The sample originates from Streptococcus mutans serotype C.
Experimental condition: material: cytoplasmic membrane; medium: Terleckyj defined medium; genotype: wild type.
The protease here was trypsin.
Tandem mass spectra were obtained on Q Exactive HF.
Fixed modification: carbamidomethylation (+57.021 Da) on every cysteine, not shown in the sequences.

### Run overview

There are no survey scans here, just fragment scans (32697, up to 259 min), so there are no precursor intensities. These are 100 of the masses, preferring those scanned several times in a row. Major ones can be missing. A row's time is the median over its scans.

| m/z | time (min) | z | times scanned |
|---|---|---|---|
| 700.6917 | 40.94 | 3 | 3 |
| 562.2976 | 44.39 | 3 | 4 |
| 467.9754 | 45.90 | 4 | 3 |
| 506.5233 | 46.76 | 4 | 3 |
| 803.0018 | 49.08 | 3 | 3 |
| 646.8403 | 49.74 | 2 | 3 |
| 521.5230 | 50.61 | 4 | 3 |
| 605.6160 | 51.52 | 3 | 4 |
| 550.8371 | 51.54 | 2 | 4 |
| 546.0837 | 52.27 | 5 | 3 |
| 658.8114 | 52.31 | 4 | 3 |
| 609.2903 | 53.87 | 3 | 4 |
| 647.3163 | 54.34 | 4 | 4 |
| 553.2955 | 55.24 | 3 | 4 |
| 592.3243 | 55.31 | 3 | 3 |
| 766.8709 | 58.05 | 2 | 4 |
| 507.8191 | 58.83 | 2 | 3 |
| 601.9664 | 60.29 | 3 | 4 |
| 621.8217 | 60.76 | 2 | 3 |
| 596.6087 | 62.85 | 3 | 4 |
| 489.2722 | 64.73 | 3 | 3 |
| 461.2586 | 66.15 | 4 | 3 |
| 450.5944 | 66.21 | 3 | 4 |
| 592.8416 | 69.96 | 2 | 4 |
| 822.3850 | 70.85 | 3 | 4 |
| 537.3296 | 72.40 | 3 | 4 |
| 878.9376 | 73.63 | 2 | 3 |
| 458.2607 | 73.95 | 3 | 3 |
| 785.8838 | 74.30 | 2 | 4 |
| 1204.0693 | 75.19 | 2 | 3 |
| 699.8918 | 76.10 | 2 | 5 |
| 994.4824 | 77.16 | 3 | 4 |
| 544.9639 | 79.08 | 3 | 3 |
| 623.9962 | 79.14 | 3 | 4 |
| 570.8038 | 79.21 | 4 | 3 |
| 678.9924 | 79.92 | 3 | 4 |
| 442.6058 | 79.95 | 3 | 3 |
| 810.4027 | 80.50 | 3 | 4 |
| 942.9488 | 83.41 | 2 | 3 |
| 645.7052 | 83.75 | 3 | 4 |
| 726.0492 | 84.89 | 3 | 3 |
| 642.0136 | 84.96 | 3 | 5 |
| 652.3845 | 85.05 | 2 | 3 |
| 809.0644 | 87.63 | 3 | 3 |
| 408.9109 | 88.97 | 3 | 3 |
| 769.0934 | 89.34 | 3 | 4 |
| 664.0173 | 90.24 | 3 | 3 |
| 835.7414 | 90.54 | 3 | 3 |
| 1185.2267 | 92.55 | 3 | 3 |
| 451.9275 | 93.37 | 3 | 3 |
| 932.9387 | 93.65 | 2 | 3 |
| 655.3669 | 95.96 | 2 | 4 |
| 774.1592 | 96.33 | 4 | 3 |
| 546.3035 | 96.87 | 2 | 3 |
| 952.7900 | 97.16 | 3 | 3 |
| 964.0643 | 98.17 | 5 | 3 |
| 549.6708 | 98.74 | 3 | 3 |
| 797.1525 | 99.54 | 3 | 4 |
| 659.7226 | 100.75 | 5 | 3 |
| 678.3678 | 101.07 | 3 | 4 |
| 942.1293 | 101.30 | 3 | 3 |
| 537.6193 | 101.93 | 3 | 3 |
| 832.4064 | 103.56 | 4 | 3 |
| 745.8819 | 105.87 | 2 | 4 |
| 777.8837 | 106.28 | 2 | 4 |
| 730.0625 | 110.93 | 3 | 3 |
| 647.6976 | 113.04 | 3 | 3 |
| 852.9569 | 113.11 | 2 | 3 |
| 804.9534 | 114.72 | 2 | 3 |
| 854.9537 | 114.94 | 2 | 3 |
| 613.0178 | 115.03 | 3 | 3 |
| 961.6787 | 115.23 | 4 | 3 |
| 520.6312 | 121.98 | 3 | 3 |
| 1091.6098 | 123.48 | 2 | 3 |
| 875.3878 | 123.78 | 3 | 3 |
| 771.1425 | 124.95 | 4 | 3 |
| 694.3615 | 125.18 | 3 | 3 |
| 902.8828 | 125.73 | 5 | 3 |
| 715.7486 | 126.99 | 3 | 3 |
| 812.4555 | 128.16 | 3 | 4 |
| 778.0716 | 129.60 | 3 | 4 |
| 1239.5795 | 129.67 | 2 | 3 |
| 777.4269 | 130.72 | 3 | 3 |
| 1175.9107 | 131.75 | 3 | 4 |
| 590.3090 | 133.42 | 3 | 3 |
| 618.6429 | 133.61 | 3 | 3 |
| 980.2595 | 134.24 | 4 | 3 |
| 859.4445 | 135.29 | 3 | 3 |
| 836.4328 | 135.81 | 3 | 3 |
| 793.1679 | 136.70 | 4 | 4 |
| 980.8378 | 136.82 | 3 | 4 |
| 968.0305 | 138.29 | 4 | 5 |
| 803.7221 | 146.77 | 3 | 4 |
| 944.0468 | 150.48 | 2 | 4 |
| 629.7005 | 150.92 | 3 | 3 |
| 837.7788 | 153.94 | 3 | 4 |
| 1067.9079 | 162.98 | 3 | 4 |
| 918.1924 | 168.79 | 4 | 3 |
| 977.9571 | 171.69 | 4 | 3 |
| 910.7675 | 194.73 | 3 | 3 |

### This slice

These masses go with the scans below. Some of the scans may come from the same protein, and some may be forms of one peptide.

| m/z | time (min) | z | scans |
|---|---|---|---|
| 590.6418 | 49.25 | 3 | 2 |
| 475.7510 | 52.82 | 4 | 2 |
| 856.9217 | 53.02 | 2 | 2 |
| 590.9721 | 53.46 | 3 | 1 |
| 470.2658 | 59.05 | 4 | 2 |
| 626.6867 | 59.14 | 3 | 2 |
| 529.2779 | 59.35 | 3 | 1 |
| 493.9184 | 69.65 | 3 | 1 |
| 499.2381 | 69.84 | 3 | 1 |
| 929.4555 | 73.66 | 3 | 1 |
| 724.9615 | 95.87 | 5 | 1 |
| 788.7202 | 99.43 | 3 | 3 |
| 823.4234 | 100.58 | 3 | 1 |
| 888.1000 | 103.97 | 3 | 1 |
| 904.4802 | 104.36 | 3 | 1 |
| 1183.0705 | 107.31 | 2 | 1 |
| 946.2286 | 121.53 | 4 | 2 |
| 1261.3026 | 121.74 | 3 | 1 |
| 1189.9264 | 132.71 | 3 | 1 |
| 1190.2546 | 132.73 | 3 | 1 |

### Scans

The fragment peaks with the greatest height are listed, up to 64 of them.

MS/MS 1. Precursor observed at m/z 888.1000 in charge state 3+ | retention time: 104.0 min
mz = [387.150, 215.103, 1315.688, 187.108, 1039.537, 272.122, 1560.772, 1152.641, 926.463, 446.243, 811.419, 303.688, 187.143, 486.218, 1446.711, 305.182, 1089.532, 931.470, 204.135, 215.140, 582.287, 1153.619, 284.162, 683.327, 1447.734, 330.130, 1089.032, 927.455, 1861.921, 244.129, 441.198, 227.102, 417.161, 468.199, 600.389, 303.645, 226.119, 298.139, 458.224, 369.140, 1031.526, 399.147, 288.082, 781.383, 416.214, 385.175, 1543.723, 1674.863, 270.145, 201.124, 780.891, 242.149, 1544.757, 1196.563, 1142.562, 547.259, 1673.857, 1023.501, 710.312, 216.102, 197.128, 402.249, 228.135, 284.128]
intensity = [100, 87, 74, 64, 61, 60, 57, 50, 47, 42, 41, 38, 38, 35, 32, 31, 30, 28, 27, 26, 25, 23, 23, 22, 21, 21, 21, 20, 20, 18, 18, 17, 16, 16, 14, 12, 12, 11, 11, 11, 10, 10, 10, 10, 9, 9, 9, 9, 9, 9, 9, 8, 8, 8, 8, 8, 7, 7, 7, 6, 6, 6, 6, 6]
Proposed sequence: GDVDVDSISTLNMYLLDKTNYTGK
Estimated confidence: secure, 99%
Alternative assignments: none found
Source protein: Adhesin (IGS65_004350, A0AAX1K4J4)
Matched peaks: 187.108 = y2-NH3, 187.143 = internal TL-CO, 197.128 = internal TL-H2O, 201.124 = internal SI, 204.135 = y2, 215.103 = internal DV, 215.140 = internal TL, 228.135 = internal LN, 244.129 = a3, 272.122 = b3, 305.182 = y3, 330.130 = internal DVD, 369.140 = b4-H2O, 387.150 = b4, 416.214 = internal STLN, 417.161 = internal DVDS, 458.224 = a5, 486.218 = b5, 582.287 = y5, 683.327 = y6, 780.891 = y13++, 811.419 = y7, 926.463 = y8, 931.470 = y16++, 1031.526 = y18++, 1039.537 = y9, 1089.032 = y19++, 1089.532 = b20-NH3++, 1152.641 = y10, 1315.688 = y11, 1446.711 = y12, 1543.723 = y13-NH3, 1560.772 = y13, 1673.857 = y14, 1674.863 = y14 isotope, 1861.921 = y16

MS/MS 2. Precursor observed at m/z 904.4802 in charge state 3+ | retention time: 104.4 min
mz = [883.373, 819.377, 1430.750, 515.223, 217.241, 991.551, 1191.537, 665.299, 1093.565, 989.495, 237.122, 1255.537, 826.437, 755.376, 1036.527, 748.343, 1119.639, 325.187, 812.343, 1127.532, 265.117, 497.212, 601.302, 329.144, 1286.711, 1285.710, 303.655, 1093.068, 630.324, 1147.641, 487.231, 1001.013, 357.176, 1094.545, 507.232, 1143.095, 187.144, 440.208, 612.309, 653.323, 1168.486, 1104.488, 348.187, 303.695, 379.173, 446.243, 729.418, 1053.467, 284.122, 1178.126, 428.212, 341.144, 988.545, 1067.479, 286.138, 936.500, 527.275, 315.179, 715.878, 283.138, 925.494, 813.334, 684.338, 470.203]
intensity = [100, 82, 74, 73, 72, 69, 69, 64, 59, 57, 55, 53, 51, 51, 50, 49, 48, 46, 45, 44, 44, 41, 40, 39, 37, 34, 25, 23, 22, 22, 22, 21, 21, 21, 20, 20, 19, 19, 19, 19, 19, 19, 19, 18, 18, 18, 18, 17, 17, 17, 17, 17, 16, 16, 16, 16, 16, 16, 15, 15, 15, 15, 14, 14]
Proposed sequence: LGADAVIAEGMEAGGHIGKLTTMTLVR
Estimated confidence: probable, 90%
Alternative assignments: none found
Source protein: Probable nitronate monooxygenase (fabK, A0AAX1K2D7)
Matched peaks: 357.176 = b4, 428.212 = b5, 527.275 = b6, 936.500 = y18++, 1001.013 = y19++, 1036.527 = y20++, 1093.068 = y21++, 1119.639 = y10, 1178.126 = y23++
Probable co-eluting peptide: TYLPADGVYVADVIVGR, charge 2, m/z 904.48; its peaks: 265.117 = b2, 729.418 = y7, 991.551 = y9, 1147.641 = y11, 1430.750 = y14

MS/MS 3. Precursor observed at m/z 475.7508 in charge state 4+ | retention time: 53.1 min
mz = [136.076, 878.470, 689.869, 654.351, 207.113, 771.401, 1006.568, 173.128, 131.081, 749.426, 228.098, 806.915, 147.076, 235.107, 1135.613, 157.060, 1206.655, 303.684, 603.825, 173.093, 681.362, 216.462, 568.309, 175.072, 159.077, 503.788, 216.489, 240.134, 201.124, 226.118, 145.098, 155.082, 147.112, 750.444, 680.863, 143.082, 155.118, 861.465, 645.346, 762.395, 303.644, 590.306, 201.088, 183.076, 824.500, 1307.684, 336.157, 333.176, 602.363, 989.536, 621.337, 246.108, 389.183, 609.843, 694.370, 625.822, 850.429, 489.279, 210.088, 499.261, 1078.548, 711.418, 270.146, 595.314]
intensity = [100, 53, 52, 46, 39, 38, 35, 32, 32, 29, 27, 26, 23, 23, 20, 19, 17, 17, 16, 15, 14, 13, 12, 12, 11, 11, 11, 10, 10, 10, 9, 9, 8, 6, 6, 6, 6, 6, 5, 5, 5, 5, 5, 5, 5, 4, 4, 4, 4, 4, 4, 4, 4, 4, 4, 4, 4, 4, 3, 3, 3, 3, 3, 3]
Proposed sequence: LSSAYATAEKEFLRGEK
Estimated confidence: secure, 99%
Alternative assignments: none found
Source protein: Probable nitronate monooxygenase (fabK, A0AAX1K2D7)
Matched peaks: 131.081 = internal SA-CO, 136.076 = Imm-Y, 145.098 = internal AT-CO, 147.076 = internal SS-CO, 147.112 = y1, 155.082 = internal AT-H2O, 157.060 = internal SS-H2O, 159.077 = internal SA, 173.093 = internal AT, 173.128 = a2, 175.072 = internal SS, 183.076 = internal AE-H2O, 201.088 = internal AE, 201.124 = b2, 207.113 = internal AY-CO, 228.098 = internal SSA-H2O, 235.107 = internal AY, 246.108 = internal SSA, 270.146 = b3-H2O, 333.176 = y3, 336.157 = internal YAT, 489.279 = y4, 503.788 = y8++, 568.309 = y9++, 595.314 = y10-NH3++, 602.363 = y5, 603.825 = y10++, 645.346 = y11-H2O++, 654.351 = y11++, 680.863 = y12-H2O++, 681.362 = y12-NH3++, 689.869 = y12++, 749.426 = y6, 762.395 = y13-H2O++, 771.401 = y13++, 806.915 = y14++, 850.429 = y15++, 878.470 = y7, 989.536 = y8-NH3, 1006.568 = y8, 1135.613 = y9, 1206.655 = y10, 1307.684 = y11

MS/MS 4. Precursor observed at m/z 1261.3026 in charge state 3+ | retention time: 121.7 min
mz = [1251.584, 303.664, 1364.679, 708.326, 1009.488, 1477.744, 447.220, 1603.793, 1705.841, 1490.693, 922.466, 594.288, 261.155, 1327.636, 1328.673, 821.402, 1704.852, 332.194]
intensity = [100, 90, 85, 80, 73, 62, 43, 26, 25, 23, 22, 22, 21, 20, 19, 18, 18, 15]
Proposed sequence: SKLTSSITSGSMFYLTNTSANIILNQSTLNFDANK
Estimated confidence: probable, 90%
Alternative assignments: none found
Source protein: Adhesin (IGS65_004350, A0AAX1K4J4)
Matched peaks: 261.155 = y2, 332.194 = y3, 447.220 = y4, 594.288 = y5, 708.326 = y6, 821.402 = y7, 922.466 = y8, 1009.488 = y9, 1251.584 = y11, 1327.636 = b13, 1364.679 = y12, 1477.744 = y13, 1490.693 = b14, 1603.793 = b15, 1704.852 = b16, 1705.841 = b16 isotope

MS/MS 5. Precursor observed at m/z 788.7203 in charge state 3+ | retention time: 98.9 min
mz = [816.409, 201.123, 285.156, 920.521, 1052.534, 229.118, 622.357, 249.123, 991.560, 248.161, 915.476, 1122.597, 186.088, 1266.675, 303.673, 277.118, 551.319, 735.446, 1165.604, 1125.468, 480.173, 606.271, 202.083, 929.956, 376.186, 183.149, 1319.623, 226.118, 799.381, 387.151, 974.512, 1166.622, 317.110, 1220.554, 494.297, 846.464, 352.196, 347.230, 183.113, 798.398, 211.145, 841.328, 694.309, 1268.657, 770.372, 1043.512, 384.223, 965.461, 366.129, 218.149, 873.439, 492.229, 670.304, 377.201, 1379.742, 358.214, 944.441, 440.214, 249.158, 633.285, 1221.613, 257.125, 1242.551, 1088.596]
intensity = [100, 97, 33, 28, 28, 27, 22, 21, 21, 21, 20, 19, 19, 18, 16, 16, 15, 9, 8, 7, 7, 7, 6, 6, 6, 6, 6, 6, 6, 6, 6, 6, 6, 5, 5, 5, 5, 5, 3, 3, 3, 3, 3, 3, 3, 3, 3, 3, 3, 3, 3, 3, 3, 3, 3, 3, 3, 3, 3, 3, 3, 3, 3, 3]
Proposed sequence: NAVVDGDVDNGSVMAGQIAGFVTK
Estimated confidence: secure, 99%
Alternative assignments: none found
Source protein: Probable nitronate monooxygenase (fabK, A0AAX1K2D7)
Matched peaks: 186.088 = b2, 248.161 = y2, 257.125 = internal AGQ, 285.156 = b3, 347.230 = y3, 384.223 = b4, 387.151 = internal VDGD, 494.297 = y4, 551.319 = y5, 622.357 = y6, 735.446 = y7, 770.372 = b8, 846.464 = y8-NH3, 920.521 = y9, 991.560 = y10, 1122.597 = y11, 1125.468 = b12-H2O, 1242.551 = b13

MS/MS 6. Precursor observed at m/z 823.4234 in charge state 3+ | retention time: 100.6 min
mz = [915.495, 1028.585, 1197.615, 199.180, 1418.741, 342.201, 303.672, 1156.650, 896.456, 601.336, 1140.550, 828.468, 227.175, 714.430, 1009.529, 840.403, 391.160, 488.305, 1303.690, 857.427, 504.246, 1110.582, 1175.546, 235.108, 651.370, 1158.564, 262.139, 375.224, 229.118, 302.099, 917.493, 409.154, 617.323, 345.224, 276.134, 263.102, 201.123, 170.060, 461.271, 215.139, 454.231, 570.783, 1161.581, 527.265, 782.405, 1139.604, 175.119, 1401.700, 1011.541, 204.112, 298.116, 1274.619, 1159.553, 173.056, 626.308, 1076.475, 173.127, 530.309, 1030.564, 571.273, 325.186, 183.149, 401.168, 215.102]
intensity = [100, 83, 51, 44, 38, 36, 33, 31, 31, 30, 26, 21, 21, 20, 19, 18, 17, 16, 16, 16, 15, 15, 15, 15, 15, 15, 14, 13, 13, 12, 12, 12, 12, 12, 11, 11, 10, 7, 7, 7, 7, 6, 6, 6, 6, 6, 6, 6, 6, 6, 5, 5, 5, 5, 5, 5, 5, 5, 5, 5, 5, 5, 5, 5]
Proposed sequence: QTLKGDVDVDSISTLNMYLLDK
Estimated confidence: secure, 99%
Alternative assignments: none found
Source protein: Adhesin (IGS65_004350, A0AAX1K4J4)
Matched peaks: 262.139 = y2, 325.186 = b3-H2O, 342.201 = internal LLD, 375.224 = y3, 409.154 = internal NMY, 488.305 = y4, 527.265 = b10-H2O++, 570.783 = b11-H2O++, 571.273 = b11-NH3++, 626.308 = b6-NH3, 651.370 = y5, 782.405 = y6, 840.403 = b8-NH3, 857.427 = b8, 896.456 = y7, 1009.529 = y8, 1110.582 = y9, 1140.550 = b11-H2O, 1158.564 = b11, 1161.581 = b21++, 1197.615 = y10

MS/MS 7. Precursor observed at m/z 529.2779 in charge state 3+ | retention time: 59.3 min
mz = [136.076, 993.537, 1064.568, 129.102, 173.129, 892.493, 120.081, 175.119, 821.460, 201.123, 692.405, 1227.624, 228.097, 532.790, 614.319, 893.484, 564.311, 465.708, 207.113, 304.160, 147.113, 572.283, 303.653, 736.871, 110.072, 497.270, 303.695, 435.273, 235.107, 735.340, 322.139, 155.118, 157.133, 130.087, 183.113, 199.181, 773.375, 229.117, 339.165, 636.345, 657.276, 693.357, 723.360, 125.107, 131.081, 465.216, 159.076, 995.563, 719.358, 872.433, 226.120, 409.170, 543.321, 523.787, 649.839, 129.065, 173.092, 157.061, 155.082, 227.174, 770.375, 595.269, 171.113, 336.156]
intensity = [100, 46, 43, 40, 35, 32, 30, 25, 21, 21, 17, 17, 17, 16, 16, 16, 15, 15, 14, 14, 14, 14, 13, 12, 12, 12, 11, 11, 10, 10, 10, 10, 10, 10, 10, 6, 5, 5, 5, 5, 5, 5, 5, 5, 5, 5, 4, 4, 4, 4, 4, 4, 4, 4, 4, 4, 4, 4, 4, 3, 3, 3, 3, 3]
Relative to scan 3, this peptide measures about 314.16 Da lighter. Recurring here: that scan's b2. Shifted by that mass: that scan's y4 to 175.119 (y1 here), y6 to 435.273 (y3 here), y7 to 564.311 (y4 here), y8 to 692.405 (y5 here), y9 to 821.460 (y6 here).
Proposed sequence: LSSAYATAEKEFLR
Estimated confidence: secure, 99%
Alternative assignments: none found
Source protein: Probable nitronate monooxygenase (fabK, A0AAX1K2D7)
Matched peaks: 120.081 = Imm-F, 131.081 = internal SA-CO, 136.076 = Imm-Y, 155.082 = internal AT-H2O, 159.076 = internal SA, 173.092 = internal AT, 173.129 = a2, 175.119 = y1, 183.113 = b2-H2O, 201.123 = b2, 207.113 = internal AY-CO, 235.107 = internal AY, 322.139 = internal SAY, 336.156 = internal YAT, 409.170 = internal SSAY, 435.273 = y3, 497.270 = y8++, 523.787 = y9-H2O++, 532.790 = y9++, 564.311 = y4, 614.319 = y10++, 649.839 = y11++, 692.405 = y5, 693.357 = y12++, 736.871 = y13++, 821.460 = y6, 892.493 = y7, 993.537 = y8, 1064.568 = y9, 1227.624 = y10

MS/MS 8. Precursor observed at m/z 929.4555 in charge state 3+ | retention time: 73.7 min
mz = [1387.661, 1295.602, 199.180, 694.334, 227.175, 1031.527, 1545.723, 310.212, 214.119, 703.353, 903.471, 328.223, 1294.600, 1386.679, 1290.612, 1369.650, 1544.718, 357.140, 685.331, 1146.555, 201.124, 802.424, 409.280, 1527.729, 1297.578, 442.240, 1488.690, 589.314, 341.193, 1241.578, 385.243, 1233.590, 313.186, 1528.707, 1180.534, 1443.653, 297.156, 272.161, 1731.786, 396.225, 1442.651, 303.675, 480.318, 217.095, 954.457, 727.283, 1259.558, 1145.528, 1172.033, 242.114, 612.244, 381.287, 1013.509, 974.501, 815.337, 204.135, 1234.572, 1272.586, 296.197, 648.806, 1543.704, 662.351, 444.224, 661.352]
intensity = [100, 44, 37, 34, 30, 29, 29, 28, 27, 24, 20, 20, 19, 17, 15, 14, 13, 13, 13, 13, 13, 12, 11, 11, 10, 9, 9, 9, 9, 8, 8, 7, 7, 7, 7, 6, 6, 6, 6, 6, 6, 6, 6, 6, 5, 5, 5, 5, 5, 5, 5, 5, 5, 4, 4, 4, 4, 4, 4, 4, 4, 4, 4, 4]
Proposed sequence: LLTVAGNSANNWGTPGSN[Deamidated]GATVNFTGHK
Estimated confidence: secure, 99%
Alternative assignments: none found
Source protein: Adhesin (IGS65_004350, A0AAX1K4J4)
Matched peaks: 199.180 = a2, 201.124 = internal TV, 214.119 = internal VN, 227.175 = b2, 242.114 = internal PGS, 272.161 = internal TVA, 310.212 = b3-H2O, 328.223 = b3, 341.193 = y3, 357.140 = internal PGSN[Deamidated], 385.243 = internal LTVA, 409.280 = b4-H2O, 442.240 = y4, 480.318 = b5-H2O, 589.314 = y5, 694.334 = y14++, 703.353 = y6, 802.424 = y7, 903.471 = y8, 974.501 = y9, 1013.509 = y10-H2O, 1031.527 = y10, 1146.555 = y11, 1172.033 = y24-NH3++, 1180.534 = y24++, 1233.590 = y12, 1272.586 = y13-H2O, 1290.612 = y13, 1369.650 = y14-H2O, 1387.661 = y14, 1488.690 = y15, 1527.729 = y16-H2O, 1528.707 = y16-NH3, 1545.723 = y16

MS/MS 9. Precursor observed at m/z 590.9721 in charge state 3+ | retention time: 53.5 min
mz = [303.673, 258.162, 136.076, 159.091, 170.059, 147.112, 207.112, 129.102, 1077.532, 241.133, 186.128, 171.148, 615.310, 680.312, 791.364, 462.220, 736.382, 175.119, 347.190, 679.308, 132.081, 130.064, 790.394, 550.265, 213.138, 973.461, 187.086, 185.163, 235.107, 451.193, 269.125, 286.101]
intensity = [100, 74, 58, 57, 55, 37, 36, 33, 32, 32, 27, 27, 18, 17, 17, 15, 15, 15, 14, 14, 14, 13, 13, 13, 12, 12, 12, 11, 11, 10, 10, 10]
Proposed sequence: WVLTGHSTVTNLN[Deamidated]AEK
Estimated confidence: probable, 85%
Alternative assignments: WVLTGHSTVTN[Deamidated]LNAEK (outside chance, 5%)
Source protein: Adhesin (IGS65_004350, A0AAX1K4J4)
Matched peaks, taking the likeliest candidate: 129.102 = y1-H2O, 147.112 = y1, 159.091 = Imm-W, 258.162 = a2, 347.190 = y3, 462.220 = y4, 790.394 = y7, 1077.532 = y10

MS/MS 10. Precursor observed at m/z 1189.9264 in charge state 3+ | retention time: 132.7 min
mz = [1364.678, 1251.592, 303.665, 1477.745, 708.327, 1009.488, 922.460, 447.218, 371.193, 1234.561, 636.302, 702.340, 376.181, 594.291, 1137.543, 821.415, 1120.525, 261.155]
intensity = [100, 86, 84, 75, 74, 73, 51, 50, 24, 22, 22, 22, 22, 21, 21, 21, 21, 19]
Proposed sequence: LTSSITSGSMFYLTNTSANIILNQSTLNFDANK at M+1
Estimated confidence: favoured, 70%
Alternative assignments: LTSSITSGSMFYLTN[Deamidated]TSANIILNQSTLNFDANK (outside chance, 10%); LTSSITSGSMFYLTNTSAN[Deamidated]IILNQSTLNFDANK (outside chance, 5%)
Source protein: Adhesin (IGS65_004350, A0AAX1K4J4)
Matched peaks, taking the likeliest candidate: 261.155 = y2, 371.193 = b4-H2O, 447.218 = y4, 594.291 = y5, 708.327 = y6, 821.415 = y7, 922.460 = y8, 1009.488 = y9, 1120.525 = y10-NH3, 1137.543 = y10, 1234.561 = y11-NH3, 1251.592 = y11, 1364.678 = y12, 1477.745 = y13

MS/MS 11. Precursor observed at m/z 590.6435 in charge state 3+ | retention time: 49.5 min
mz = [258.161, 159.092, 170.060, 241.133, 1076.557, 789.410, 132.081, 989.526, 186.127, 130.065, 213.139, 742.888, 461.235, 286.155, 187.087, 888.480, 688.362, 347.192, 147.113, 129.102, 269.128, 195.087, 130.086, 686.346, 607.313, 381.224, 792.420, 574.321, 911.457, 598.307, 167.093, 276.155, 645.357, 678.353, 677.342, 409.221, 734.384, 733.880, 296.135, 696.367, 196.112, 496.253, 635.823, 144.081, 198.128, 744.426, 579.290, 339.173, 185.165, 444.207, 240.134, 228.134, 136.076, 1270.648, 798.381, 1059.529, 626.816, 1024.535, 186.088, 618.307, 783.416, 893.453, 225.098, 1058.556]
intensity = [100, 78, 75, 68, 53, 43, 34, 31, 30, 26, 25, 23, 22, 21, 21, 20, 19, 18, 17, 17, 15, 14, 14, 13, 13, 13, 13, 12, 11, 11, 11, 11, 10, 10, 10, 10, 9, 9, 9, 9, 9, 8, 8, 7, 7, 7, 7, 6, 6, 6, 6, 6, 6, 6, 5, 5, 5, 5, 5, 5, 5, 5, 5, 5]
Against scan 9, the neutral mass is about 0.99 Da lighter. Shared peaks include that scan's y1 and y3. Shifted by that mass: scan 9's y4 to 461.235, y7 to 789.410, y10 to 1076.557.
Proposed sequence: WVLTGHSTVTNLNAEK
Estimated confidence: secure, 99%
Alternative assignments: none found
Source protein: Adhesin (IGS65_004350, A0AAX1K4J4)
Matched peaks: 129.102 = y1-H2O, 130.086 = y1-NH3, 147.113 = y1, 159.092 = Imm-W, 167.093 = internal GH-CO, 186.088 = internal NA, 195.087 = internal GH, 225.098 = internal HS, 228.134 = internal NL, 258.161 = a2, 276.155 = y2, 286.155 = b2, 296.135 = internal TGH, 347.192 = y3, 381.224 = b3-H2O, 409.221 = internal LTGH, 444.207 = y4-NH3, 461.235 = y4, 574.321 = y5, 598.307 = y11-H2O++, 607.313 = y11++, 626.816 = y12-H2O++, 635.823 = y12++, 677.342 = y13-H2O++, 686.346 = y13++, 688.362 = y6, 733.880 = y14-H2O++, 734.384 = y14-H2O++ isotope, 742.888 = y14++, 783.416 = y15-H2O++, 789.410 = y7, 792.420 = y15++, 888.480 = y8, 989.526 = y9, 1058.556 = y10-H2O, 1059.529 = y10-NH3, 1076.557 = y10, 1270.648 = y12

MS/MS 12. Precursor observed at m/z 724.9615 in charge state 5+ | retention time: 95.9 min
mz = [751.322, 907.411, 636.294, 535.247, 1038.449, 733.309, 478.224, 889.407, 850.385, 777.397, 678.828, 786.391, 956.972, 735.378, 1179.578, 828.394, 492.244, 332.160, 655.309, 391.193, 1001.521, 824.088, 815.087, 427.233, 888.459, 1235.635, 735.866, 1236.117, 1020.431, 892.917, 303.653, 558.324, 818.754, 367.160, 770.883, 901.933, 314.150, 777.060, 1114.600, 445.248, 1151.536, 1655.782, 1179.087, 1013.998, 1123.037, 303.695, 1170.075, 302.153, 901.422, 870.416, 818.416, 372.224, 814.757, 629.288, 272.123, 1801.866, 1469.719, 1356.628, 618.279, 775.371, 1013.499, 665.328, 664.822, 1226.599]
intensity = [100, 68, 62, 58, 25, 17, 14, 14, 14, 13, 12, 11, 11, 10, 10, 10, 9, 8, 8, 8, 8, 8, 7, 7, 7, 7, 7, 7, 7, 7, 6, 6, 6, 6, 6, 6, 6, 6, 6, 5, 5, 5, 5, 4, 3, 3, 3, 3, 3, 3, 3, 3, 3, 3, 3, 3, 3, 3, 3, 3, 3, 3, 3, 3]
Proposed sequence: TFKDYGTGSGKDVIADEKPFSILLMGVDTGSSER
Estimated confidence: secure, 99%
Alternative assignments: none found
Source protein: Biofilm regulatory protein A (brpA, Q8DVR0)
Matched peaks: 272.123 = internal GVD, 302.153 = internal LMG, 314.150 = internal PFS-H2O, 332.160 = internal PFS, 367.160 = y7-H2O++, 391.193 = y3, 445.248 = internal PFSI, 478.224 = y4, 492.244 = b4, 535.247 = y5, 558.324 = internal PFSIL, 618.279 = y6-H2O, 629.288 = b12++, 636.294 = y6, 655.309 = b5, 678.828 = b13++, 733.309 = y7-H2O, 751.322 = y7, 770.883 = b15++, 786.391 = b22+++, 824.088 = b23+++, 828.394 = b16++, 850.385 = y8, 889.407 = y9-H2O, 892.917 = b17++, 907.411 = y9, 956.972 = b18++, 1020.431 = y10-H2O, 1038.449 = y10, 1151.536 = y11, 1170.075 = b22-H2O++, 1179.087 = b22++, 1235.635 = b23++, 1356.628 = b13, 1469.719 = b14, 1655.782 = b16

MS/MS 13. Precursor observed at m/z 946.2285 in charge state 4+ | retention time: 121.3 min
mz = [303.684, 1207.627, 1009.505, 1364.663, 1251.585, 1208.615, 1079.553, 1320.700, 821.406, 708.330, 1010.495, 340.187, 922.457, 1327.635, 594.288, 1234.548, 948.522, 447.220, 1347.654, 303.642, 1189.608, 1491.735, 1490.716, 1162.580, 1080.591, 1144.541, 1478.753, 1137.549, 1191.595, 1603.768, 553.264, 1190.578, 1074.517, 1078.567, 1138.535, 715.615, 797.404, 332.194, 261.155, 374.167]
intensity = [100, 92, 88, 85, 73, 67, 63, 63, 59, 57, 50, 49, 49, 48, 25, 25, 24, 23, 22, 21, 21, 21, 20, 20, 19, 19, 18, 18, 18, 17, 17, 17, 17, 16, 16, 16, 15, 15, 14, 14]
The same neutral mass as scan 4, at another charge and at about the same time. Shared peaks include scan 4's y4, y5, y6, y7, y8, y9, y11 and y12.
Proposed sequence: SKLTSSITSGSMFYLTNTSANIILNQSTLNFDANK
Estimated confidence: probable, 90%
Alternative assignments: none found
Source protein: Adhesin (IGS65_004350, A0AAX1K4J4)
Matched peaks: 261.155 = y2, 332.194 = y3, 374.167 = internal NTSA, 447.220 = y4, 594.288 = y5, 708.330 = y6, 821.406 = y7, 922.457 = y8, 1009.505 = y9, 1137.549 = y10, 1144.541 = b22-NH3++, 1162.580 = b12-H2O, 1234.548 = y11-NH3, 1251.585 = y11, 1327.635 = b13, 1347.654 = y12-NH3, 1364.663 = y12, 1490.716 = b14

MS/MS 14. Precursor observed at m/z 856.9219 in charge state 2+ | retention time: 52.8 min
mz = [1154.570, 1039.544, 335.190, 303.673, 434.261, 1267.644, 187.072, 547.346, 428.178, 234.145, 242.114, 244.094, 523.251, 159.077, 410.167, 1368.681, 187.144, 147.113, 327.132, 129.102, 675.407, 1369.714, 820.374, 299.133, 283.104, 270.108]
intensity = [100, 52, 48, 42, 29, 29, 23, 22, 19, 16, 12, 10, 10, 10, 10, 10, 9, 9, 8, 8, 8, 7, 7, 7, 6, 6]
Proposed sequence: GEGTTIDGGSYQLVTSK
Estimated confidence: secure, 99%
Alternative assignments: none found
Source protein: Biofilm regulatory protein A (brpA, Q8DVR0)
Matched peaks: 129.102 = y1-H2O, 147.113 = y1, 159.077 = a2, 187.072 = b2, 234.145 = y2, 244.094 = b3, 327.132 = b4-H2O, 335.190 = y3, 428.178 = b5-H2O, 434.261 = y4, 547.346 = y5, 675.407 = y6, 1039.544 = y10, 1154.570 = y11, 1267.644 = y12

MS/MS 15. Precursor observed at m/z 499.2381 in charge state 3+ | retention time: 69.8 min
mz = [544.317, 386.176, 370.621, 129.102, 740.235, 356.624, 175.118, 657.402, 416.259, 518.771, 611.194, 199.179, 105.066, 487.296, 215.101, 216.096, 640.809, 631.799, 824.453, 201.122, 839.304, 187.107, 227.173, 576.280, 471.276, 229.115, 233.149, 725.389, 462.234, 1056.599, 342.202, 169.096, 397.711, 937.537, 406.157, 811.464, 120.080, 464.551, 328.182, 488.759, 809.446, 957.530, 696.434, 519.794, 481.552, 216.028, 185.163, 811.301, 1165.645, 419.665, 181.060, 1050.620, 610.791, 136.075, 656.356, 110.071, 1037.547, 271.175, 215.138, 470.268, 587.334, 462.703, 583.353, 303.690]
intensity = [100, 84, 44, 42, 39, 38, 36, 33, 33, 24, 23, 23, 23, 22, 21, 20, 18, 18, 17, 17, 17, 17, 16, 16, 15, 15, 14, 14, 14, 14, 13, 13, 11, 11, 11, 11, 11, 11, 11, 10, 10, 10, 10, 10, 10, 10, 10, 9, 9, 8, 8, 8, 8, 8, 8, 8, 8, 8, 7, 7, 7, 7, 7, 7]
Proposed sequence: SQEDIEVLGAGALR with a calcium ion in place of two protons (+37.947 Da); the site is not settled
Estimated confidence: probable, 90%
Alternative assignments: none found
Source protein: Probable nitronate monooxygenase (fabK, A0AAX1K2D7)
Matched peaks: 175.118 = y1, 216.096 = b2, 271.175 = y2-NH3, 416.259 = y4, 462.234 = y9++, 470.268 = y5-NH3, 487.296 = y5, 518.771 = y10++, 544.317 = y6, 631.799 = y12-H2O++, 640.809 = y12++, 657.402 = y7, 740.235 = b6, 839.304 = b7

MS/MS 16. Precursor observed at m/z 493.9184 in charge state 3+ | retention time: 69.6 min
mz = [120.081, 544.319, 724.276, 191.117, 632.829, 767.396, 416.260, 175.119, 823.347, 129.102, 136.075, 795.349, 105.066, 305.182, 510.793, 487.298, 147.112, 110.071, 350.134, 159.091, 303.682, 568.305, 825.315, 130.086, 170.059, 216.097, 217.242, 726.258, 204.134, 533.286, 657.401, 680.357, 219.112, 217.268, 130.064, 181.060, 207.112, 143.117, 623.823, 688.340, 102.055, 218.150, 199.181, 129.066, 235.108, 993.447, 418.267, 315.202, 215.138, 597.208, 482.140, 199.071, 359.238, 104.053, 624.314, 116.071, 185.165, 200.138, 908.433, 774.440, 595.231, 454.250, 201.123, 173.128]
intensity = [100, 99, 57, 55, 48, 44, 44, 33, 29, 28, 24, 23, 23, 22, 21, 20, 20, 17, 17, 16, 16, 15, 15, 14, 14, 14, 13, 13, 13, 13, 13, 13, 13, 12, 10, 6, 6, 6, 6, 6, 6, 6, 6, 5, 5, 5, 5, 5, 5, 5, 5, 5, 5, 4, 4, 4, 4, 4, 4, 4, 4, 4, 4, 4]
Compared with scan 15, the neutral mass is about 15.96 Da lighter. The peaks in common include scan 15's b2, y1, y4, y5, y6 and y7. Moved by the same mass, divided by the ion's charge: that scan's b6 to 724.276, b7 to 823.347, y9++ to 454.250, y10++ to 510.793, y12++ to 632.829.
Proposed sequence: SQEDIEVLGAGALR with a sodium ion in place of a proton (+21.982 Da) (unlocalised)
Estimated confidence: probable, 90%
Alternative assignments: none found
Source protein: Probable nitronate monooxygenase (fabK, A0AAX1K2D7)
Matched peaks: 102.055 = Imm-E, 175.119 = y1, 199.071 = b2-NH3, 216.097 = b2, 359.238 = y3, 416.260 = y4, 454.250 = y9++, 487.298 = y5, 510.793 = y10++, 544.319 = y6, 568.305 = y11++, 623.823 = y12-H2O++, 624.314 = y12-NH3++, 632.829 = y12++, 657.401 = y7, 688.340 = y13-NH3++, 724.276 = b6, 795.349 = a7, 823.347 = b7, 993.447 = b9

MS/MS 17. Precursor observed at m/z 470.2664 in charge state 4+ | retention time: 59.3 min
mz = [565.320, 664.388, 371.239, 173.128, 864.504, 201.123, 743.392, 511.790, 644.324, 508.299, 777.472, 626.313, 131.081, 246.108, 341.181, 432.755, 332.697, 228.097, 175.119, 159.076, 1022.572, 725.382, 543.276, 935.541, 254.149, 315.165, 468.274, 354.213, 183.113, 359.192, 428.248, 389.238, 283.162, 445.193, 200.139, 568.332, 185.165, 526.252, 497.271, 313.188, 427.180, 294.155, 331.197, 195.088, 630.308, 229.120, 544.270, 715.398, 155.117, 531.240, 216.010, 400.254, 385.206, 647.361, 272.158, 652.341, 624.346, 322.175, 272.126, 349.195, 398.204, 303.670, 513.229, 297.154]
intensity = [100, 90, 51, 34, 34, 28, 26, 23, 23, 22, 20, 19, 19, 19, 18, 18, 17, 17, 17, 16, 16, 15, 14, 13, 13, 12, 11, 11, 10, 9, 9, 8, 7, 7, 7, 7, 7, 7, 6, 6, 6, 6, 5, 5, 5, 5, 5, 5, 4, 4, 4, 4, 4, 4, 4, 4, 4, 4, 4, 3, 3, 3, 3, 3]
Proposed sequence: AKDIDTVISASIVGHPVR
Estimated confidence: secure, 99%
Alternative assignments: none found
Source protein: Probable nitronate monooxygenase (fabK, A0AAX1K2D7)
Matched peaks: 131.081 = internal SA-CO, 159.076 = internal SA, 173.128 = internal TV-CO, 175.119 = y1, 183.113 = b2-NH3, 195.088 = internal GH, 200.139 = b2, 201.123 = internal TV, 228.097 = internal SAS-H2O, 229.120 = internal DI, 246.108 = internal SAS, 254.149 = internal ISA-H2O, 272.158 = internal ISA, 283.162 = y5++, 294.155 = internal VGH, 297.154 = b3-H2O, 315.165 = b3, 332.697 = y6++, 354.213 = y3-NH3, 359.192 = internal ISAS, 371.239 = y3, 389.238 = y7++, 400.254 = a4, 428.248 = b4, 432.755 = y8++, 445.193 = internal DIDT, 468.274 = y9++, 508.299 = y4, 511.790 = y10++, 526.252 = b5-NH3, 543.276 = b5, 565.320 = y5, 568.332 = y11++, 626.313 = b6-H2O, 644.324 = b6, 647.361 = y6-NH3, 664.388 = y6, 715.398 = a7, 725.382 = b7-H2O, 743.392 = b7, 777.472 = y7, 864.504 = y8, 935.541 = y9, 1022.572 = y10

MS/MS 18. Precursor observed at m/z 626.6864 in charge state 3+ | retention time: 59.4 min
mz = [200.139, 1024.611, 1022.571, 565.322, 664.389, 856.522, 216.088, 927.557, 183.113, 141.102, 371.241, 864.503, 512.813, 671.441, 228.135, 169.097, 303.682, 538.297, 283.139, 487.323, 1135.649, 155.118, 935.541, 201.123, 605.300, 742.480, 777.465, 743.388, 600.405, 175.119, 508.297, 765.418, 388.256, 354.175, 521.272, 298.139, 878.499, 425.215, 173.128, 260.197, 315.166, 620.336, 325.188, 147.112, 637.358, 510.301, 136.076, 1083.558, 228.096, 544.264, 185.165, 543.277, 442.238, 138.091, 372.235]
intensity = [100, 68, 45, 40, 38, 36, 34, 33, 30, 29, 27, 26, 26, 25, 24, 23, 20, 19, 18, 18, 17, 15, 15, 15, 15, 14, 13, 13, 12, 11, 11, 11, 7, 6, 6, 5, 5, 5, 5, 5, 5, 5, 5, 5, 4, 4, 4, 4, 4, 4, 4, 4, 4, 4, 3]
The same neutral mass as scan 17, at another charge and at about the same time. Recurring here: that scan's y3, y4, y5, y6, y7, y8, y9 and y10.
Proposed sequence: AKDIDTVISASIVGHPVR
Estimated confidence: secure, 99%
Alternative assignments: none found
Source protein: Probable nitronate monooxygenase (fabK, A0AAX1K2D7)
Matched peaks: 173.128 = internal TV-CO, 175.119 = y1, 183.113 = b2-NH3, 200.139 = b2, 201.123 = internal TV, 298.139 = b3-NH3, 315.166 = b3, 371.241 = y3, 508.297 = y4, 543.277 = b5, 565.322 = y5, 664.389 = y6, 743.388 = b7, 777.465 = y7, 864.503 = y8, 935.541 = y9, 1022.571 = y10, 1083.558 = b11-H2O, 1135.649 = y11
Probable co-eluting peptide: NLPANAALVQLK, charge 2, m/z 626.37; its peaks: 147.112 = y1, 228.135 = b2, 260.197 = y2, 325.188 = b3, 388.256 = y3, 487.323 = y4, 600.405 = y5, 671.441 = y6, 742.480 = y7, 856.522 = y8, 927.557 = y9, 1024.611 = y10

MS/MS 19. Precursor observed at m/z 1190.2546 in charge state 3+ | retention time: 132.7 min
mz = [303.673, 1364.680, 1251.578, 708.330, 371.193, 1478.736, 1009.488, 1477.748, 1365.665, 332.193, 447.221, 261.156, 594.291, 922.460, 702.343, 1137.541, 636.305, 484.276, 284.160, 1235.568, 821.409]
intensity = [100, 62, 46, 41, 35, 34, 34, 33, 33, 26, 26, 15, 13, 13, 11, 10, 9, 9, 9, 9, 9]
Proposed sequence: LTSSITSGSMFYLTN[Deamidated]TSANIILNQSTLNFDANK at M+1
Estimated confidence: uncertain, 40%
Alternative assignments: LTSSITSGSMFYLTNTSAN[Deamidated]IILNQSTLNFDANK at M+1 (outside chance, 35%); LTSSITSGSMFYLTNTSANIILNQSTLNFDANK at M+2 (outside chance, 10%)
Source protein: Adhesin (IGS65_004350, A0AAX1K4J4)
Matched peaks, taking the likeliest candidate: 261.156 = y2, 284.160 = b3-H2O, 332.193 = y3, 371.193 = b4-H2O, 447.221 = y4, 484.276 = b5-H2O, 594.291 = y5, 708.330 = y6, 821.409 = y7, 922.460 = y8, 1009.488 = y9, 1137.541 = y10, 1251.578 = y11, 1364.680 = y12, 1477.748 = y13

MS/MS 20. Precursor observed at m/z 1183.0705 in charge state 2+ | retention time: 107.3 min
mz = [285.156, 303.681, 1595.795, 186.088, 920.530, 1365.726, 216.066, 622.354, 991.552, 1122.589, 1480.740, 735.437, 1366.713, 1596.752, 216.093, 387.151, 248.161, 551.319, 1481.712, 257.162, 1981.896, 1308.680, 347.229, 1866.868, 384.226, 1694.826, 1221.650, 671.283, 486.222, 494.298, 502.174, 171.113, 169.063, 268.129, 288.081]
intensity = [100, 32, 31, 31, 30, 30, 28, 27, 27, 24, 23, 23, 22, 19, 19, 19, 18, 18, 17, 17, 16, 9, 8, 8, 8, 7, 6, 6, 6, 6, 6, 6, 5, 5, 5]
Against scan 5, the neutral mass is about 0.99 Da heavier. Shared peaks include that scan's y3, y4, y5, y6, y7, y9, y10 and y11.
Proposed sequence: NAVVDGDVDN[Deamidated]GSVMAGQIAGFVTK
Estimated confidence: secure, 98%
Alternative assignments: none found
Source protein: Probable nitronate monooxygenase (fabK, A0AAX1K2D7)
Matched peaks: 169.063 = b2-NH3, 171.113 = internal AV, 186.088 = b2, 248.161 = y2, 257.162 = a3, 268.129 = b3-NH3, 285.156 = b3, 288.081 = internal DGD, 347.229 = y3, 384.226 = b4, 387.151 = internal VDGD, 494.298 = y4, 551.319 = y5, 622.354 = y6, 735.437 = y7, 920.530 = y9, 991.552 = y10, 1122.589 = y11, 1221.650 = y12, 1308.680 = y13, 1365.726 = y14, 1480.740 = y15, 1595.795 = y16, 1694.826 = y17, 1866.868 = y19, 1981.896 = y20

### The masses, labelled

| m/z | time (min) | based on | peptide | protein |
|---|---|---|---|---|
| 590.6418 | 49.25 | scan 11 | WVLTGHSTVTNLNAEK | Adhesin (A0AAX1K4J4) |
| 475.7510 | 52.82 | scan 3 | LSSAYATAEKEFLRGEK | fabK |
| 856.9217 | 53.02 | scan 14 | GEGTTIDGGSYQLVTSK | brpA |
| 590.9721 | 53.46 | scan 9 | WVLTGHSTVTNLN[Deamidated]AEK (site uncertain) | Adhesin (A0AAX1K4J4) |
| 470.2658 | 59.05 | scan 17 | AKDIDTVISASIVGHPVR | fabK |
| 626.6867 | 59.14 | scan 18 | AKDIDTVISASIVGHPVR | fabK |
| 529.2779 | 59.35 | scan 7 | LSSAYATAEKEFLR | fabK |
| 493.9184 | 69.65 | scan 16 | SQEDIEVLGAGALR with a sodium ion in place of a proton (+21.982 Da); the site is not settled | fabK |
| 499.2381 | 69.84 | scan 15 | SQEDIEVLGAGALR, carrying a calcium ion in place of two protons (+37.947 Da) at an undetermined site | fabK |
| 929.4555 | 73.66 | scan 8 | LLTVAGNSANNWGTPGSN[Deamidated]GATVNFTGHK | Adhesin (A0AAX1K4J4) |
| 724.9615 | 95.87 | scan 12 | TFKDYGTGSGKDVIADEKPFSILLMGVDTGSSER | brpA |
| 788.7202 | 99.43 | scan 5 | NAVVDGDVDNGSVMAGQIAGFVTK | fabK |
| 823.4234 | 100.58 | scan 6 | QTLKGDVDVDSISTLNMYLLDK | Adhesin (A0AAX1K4J4) |
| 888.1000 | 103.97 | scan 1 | GDVDVDSISTLNMYLLDKTNYTGK | Adhesin (A0AAX1K4J4) |
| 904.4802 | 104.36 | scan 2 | LGADAVIAEGMEAGGHIGKLTTMTLVR | fabK |
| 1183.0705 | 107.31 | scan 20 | NAVVDGDVDN[Deamidated]GSVMAGQIAGFVTK | fabK |
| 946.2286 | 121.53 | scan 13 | SKLTSSITSGSMFYLTNTSANIILNQSTLNFDANK | Adhesin (A0AAX1K4J4) |
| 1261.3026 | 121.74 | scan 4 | SKLTSSITSGSMFYLTNTSANIILNQSTLNFDANK | Adhesin (A0AAX1K4J4) |
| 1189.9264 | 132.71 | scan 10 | LTSSITSGSMFYLTNTSANIILNQSTLNFDANK at M+1 (uncertain) | Adhesin (A0AAX1K4J4) |
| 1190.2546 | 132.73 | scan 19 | LTSSITSGSMFYLTN[Deamidated]TSANIILNQSTLNFDANK at M+1 (uncertain) | Adhesin (A0AAX1K4J4) |

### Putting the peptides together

- Scans 1, 4, 6, 8, 9, 10, 11, 13 and 19: 6 peptides of Adhesin (IGS65_004350, A0AAX1K4J4). These scans cover residues 306-340, 343-398 and 425-440 of its 518 residues.
- Scans 2, 3, 5, 7, 15, 16, 17, 18 and 20: 6 peptides of Probable nitronate monooxygenase (fabK, A0AAX1K2D7). These scans cover residues 129-155, 213-230 and 236-290 of its 321 residues.
- Scans 12 and 14: 2 peptides of Biofilm regulatory protein A (brpA, Q8DVR0). These scans cover residues 40-73 and 287-303 of its 406 residues.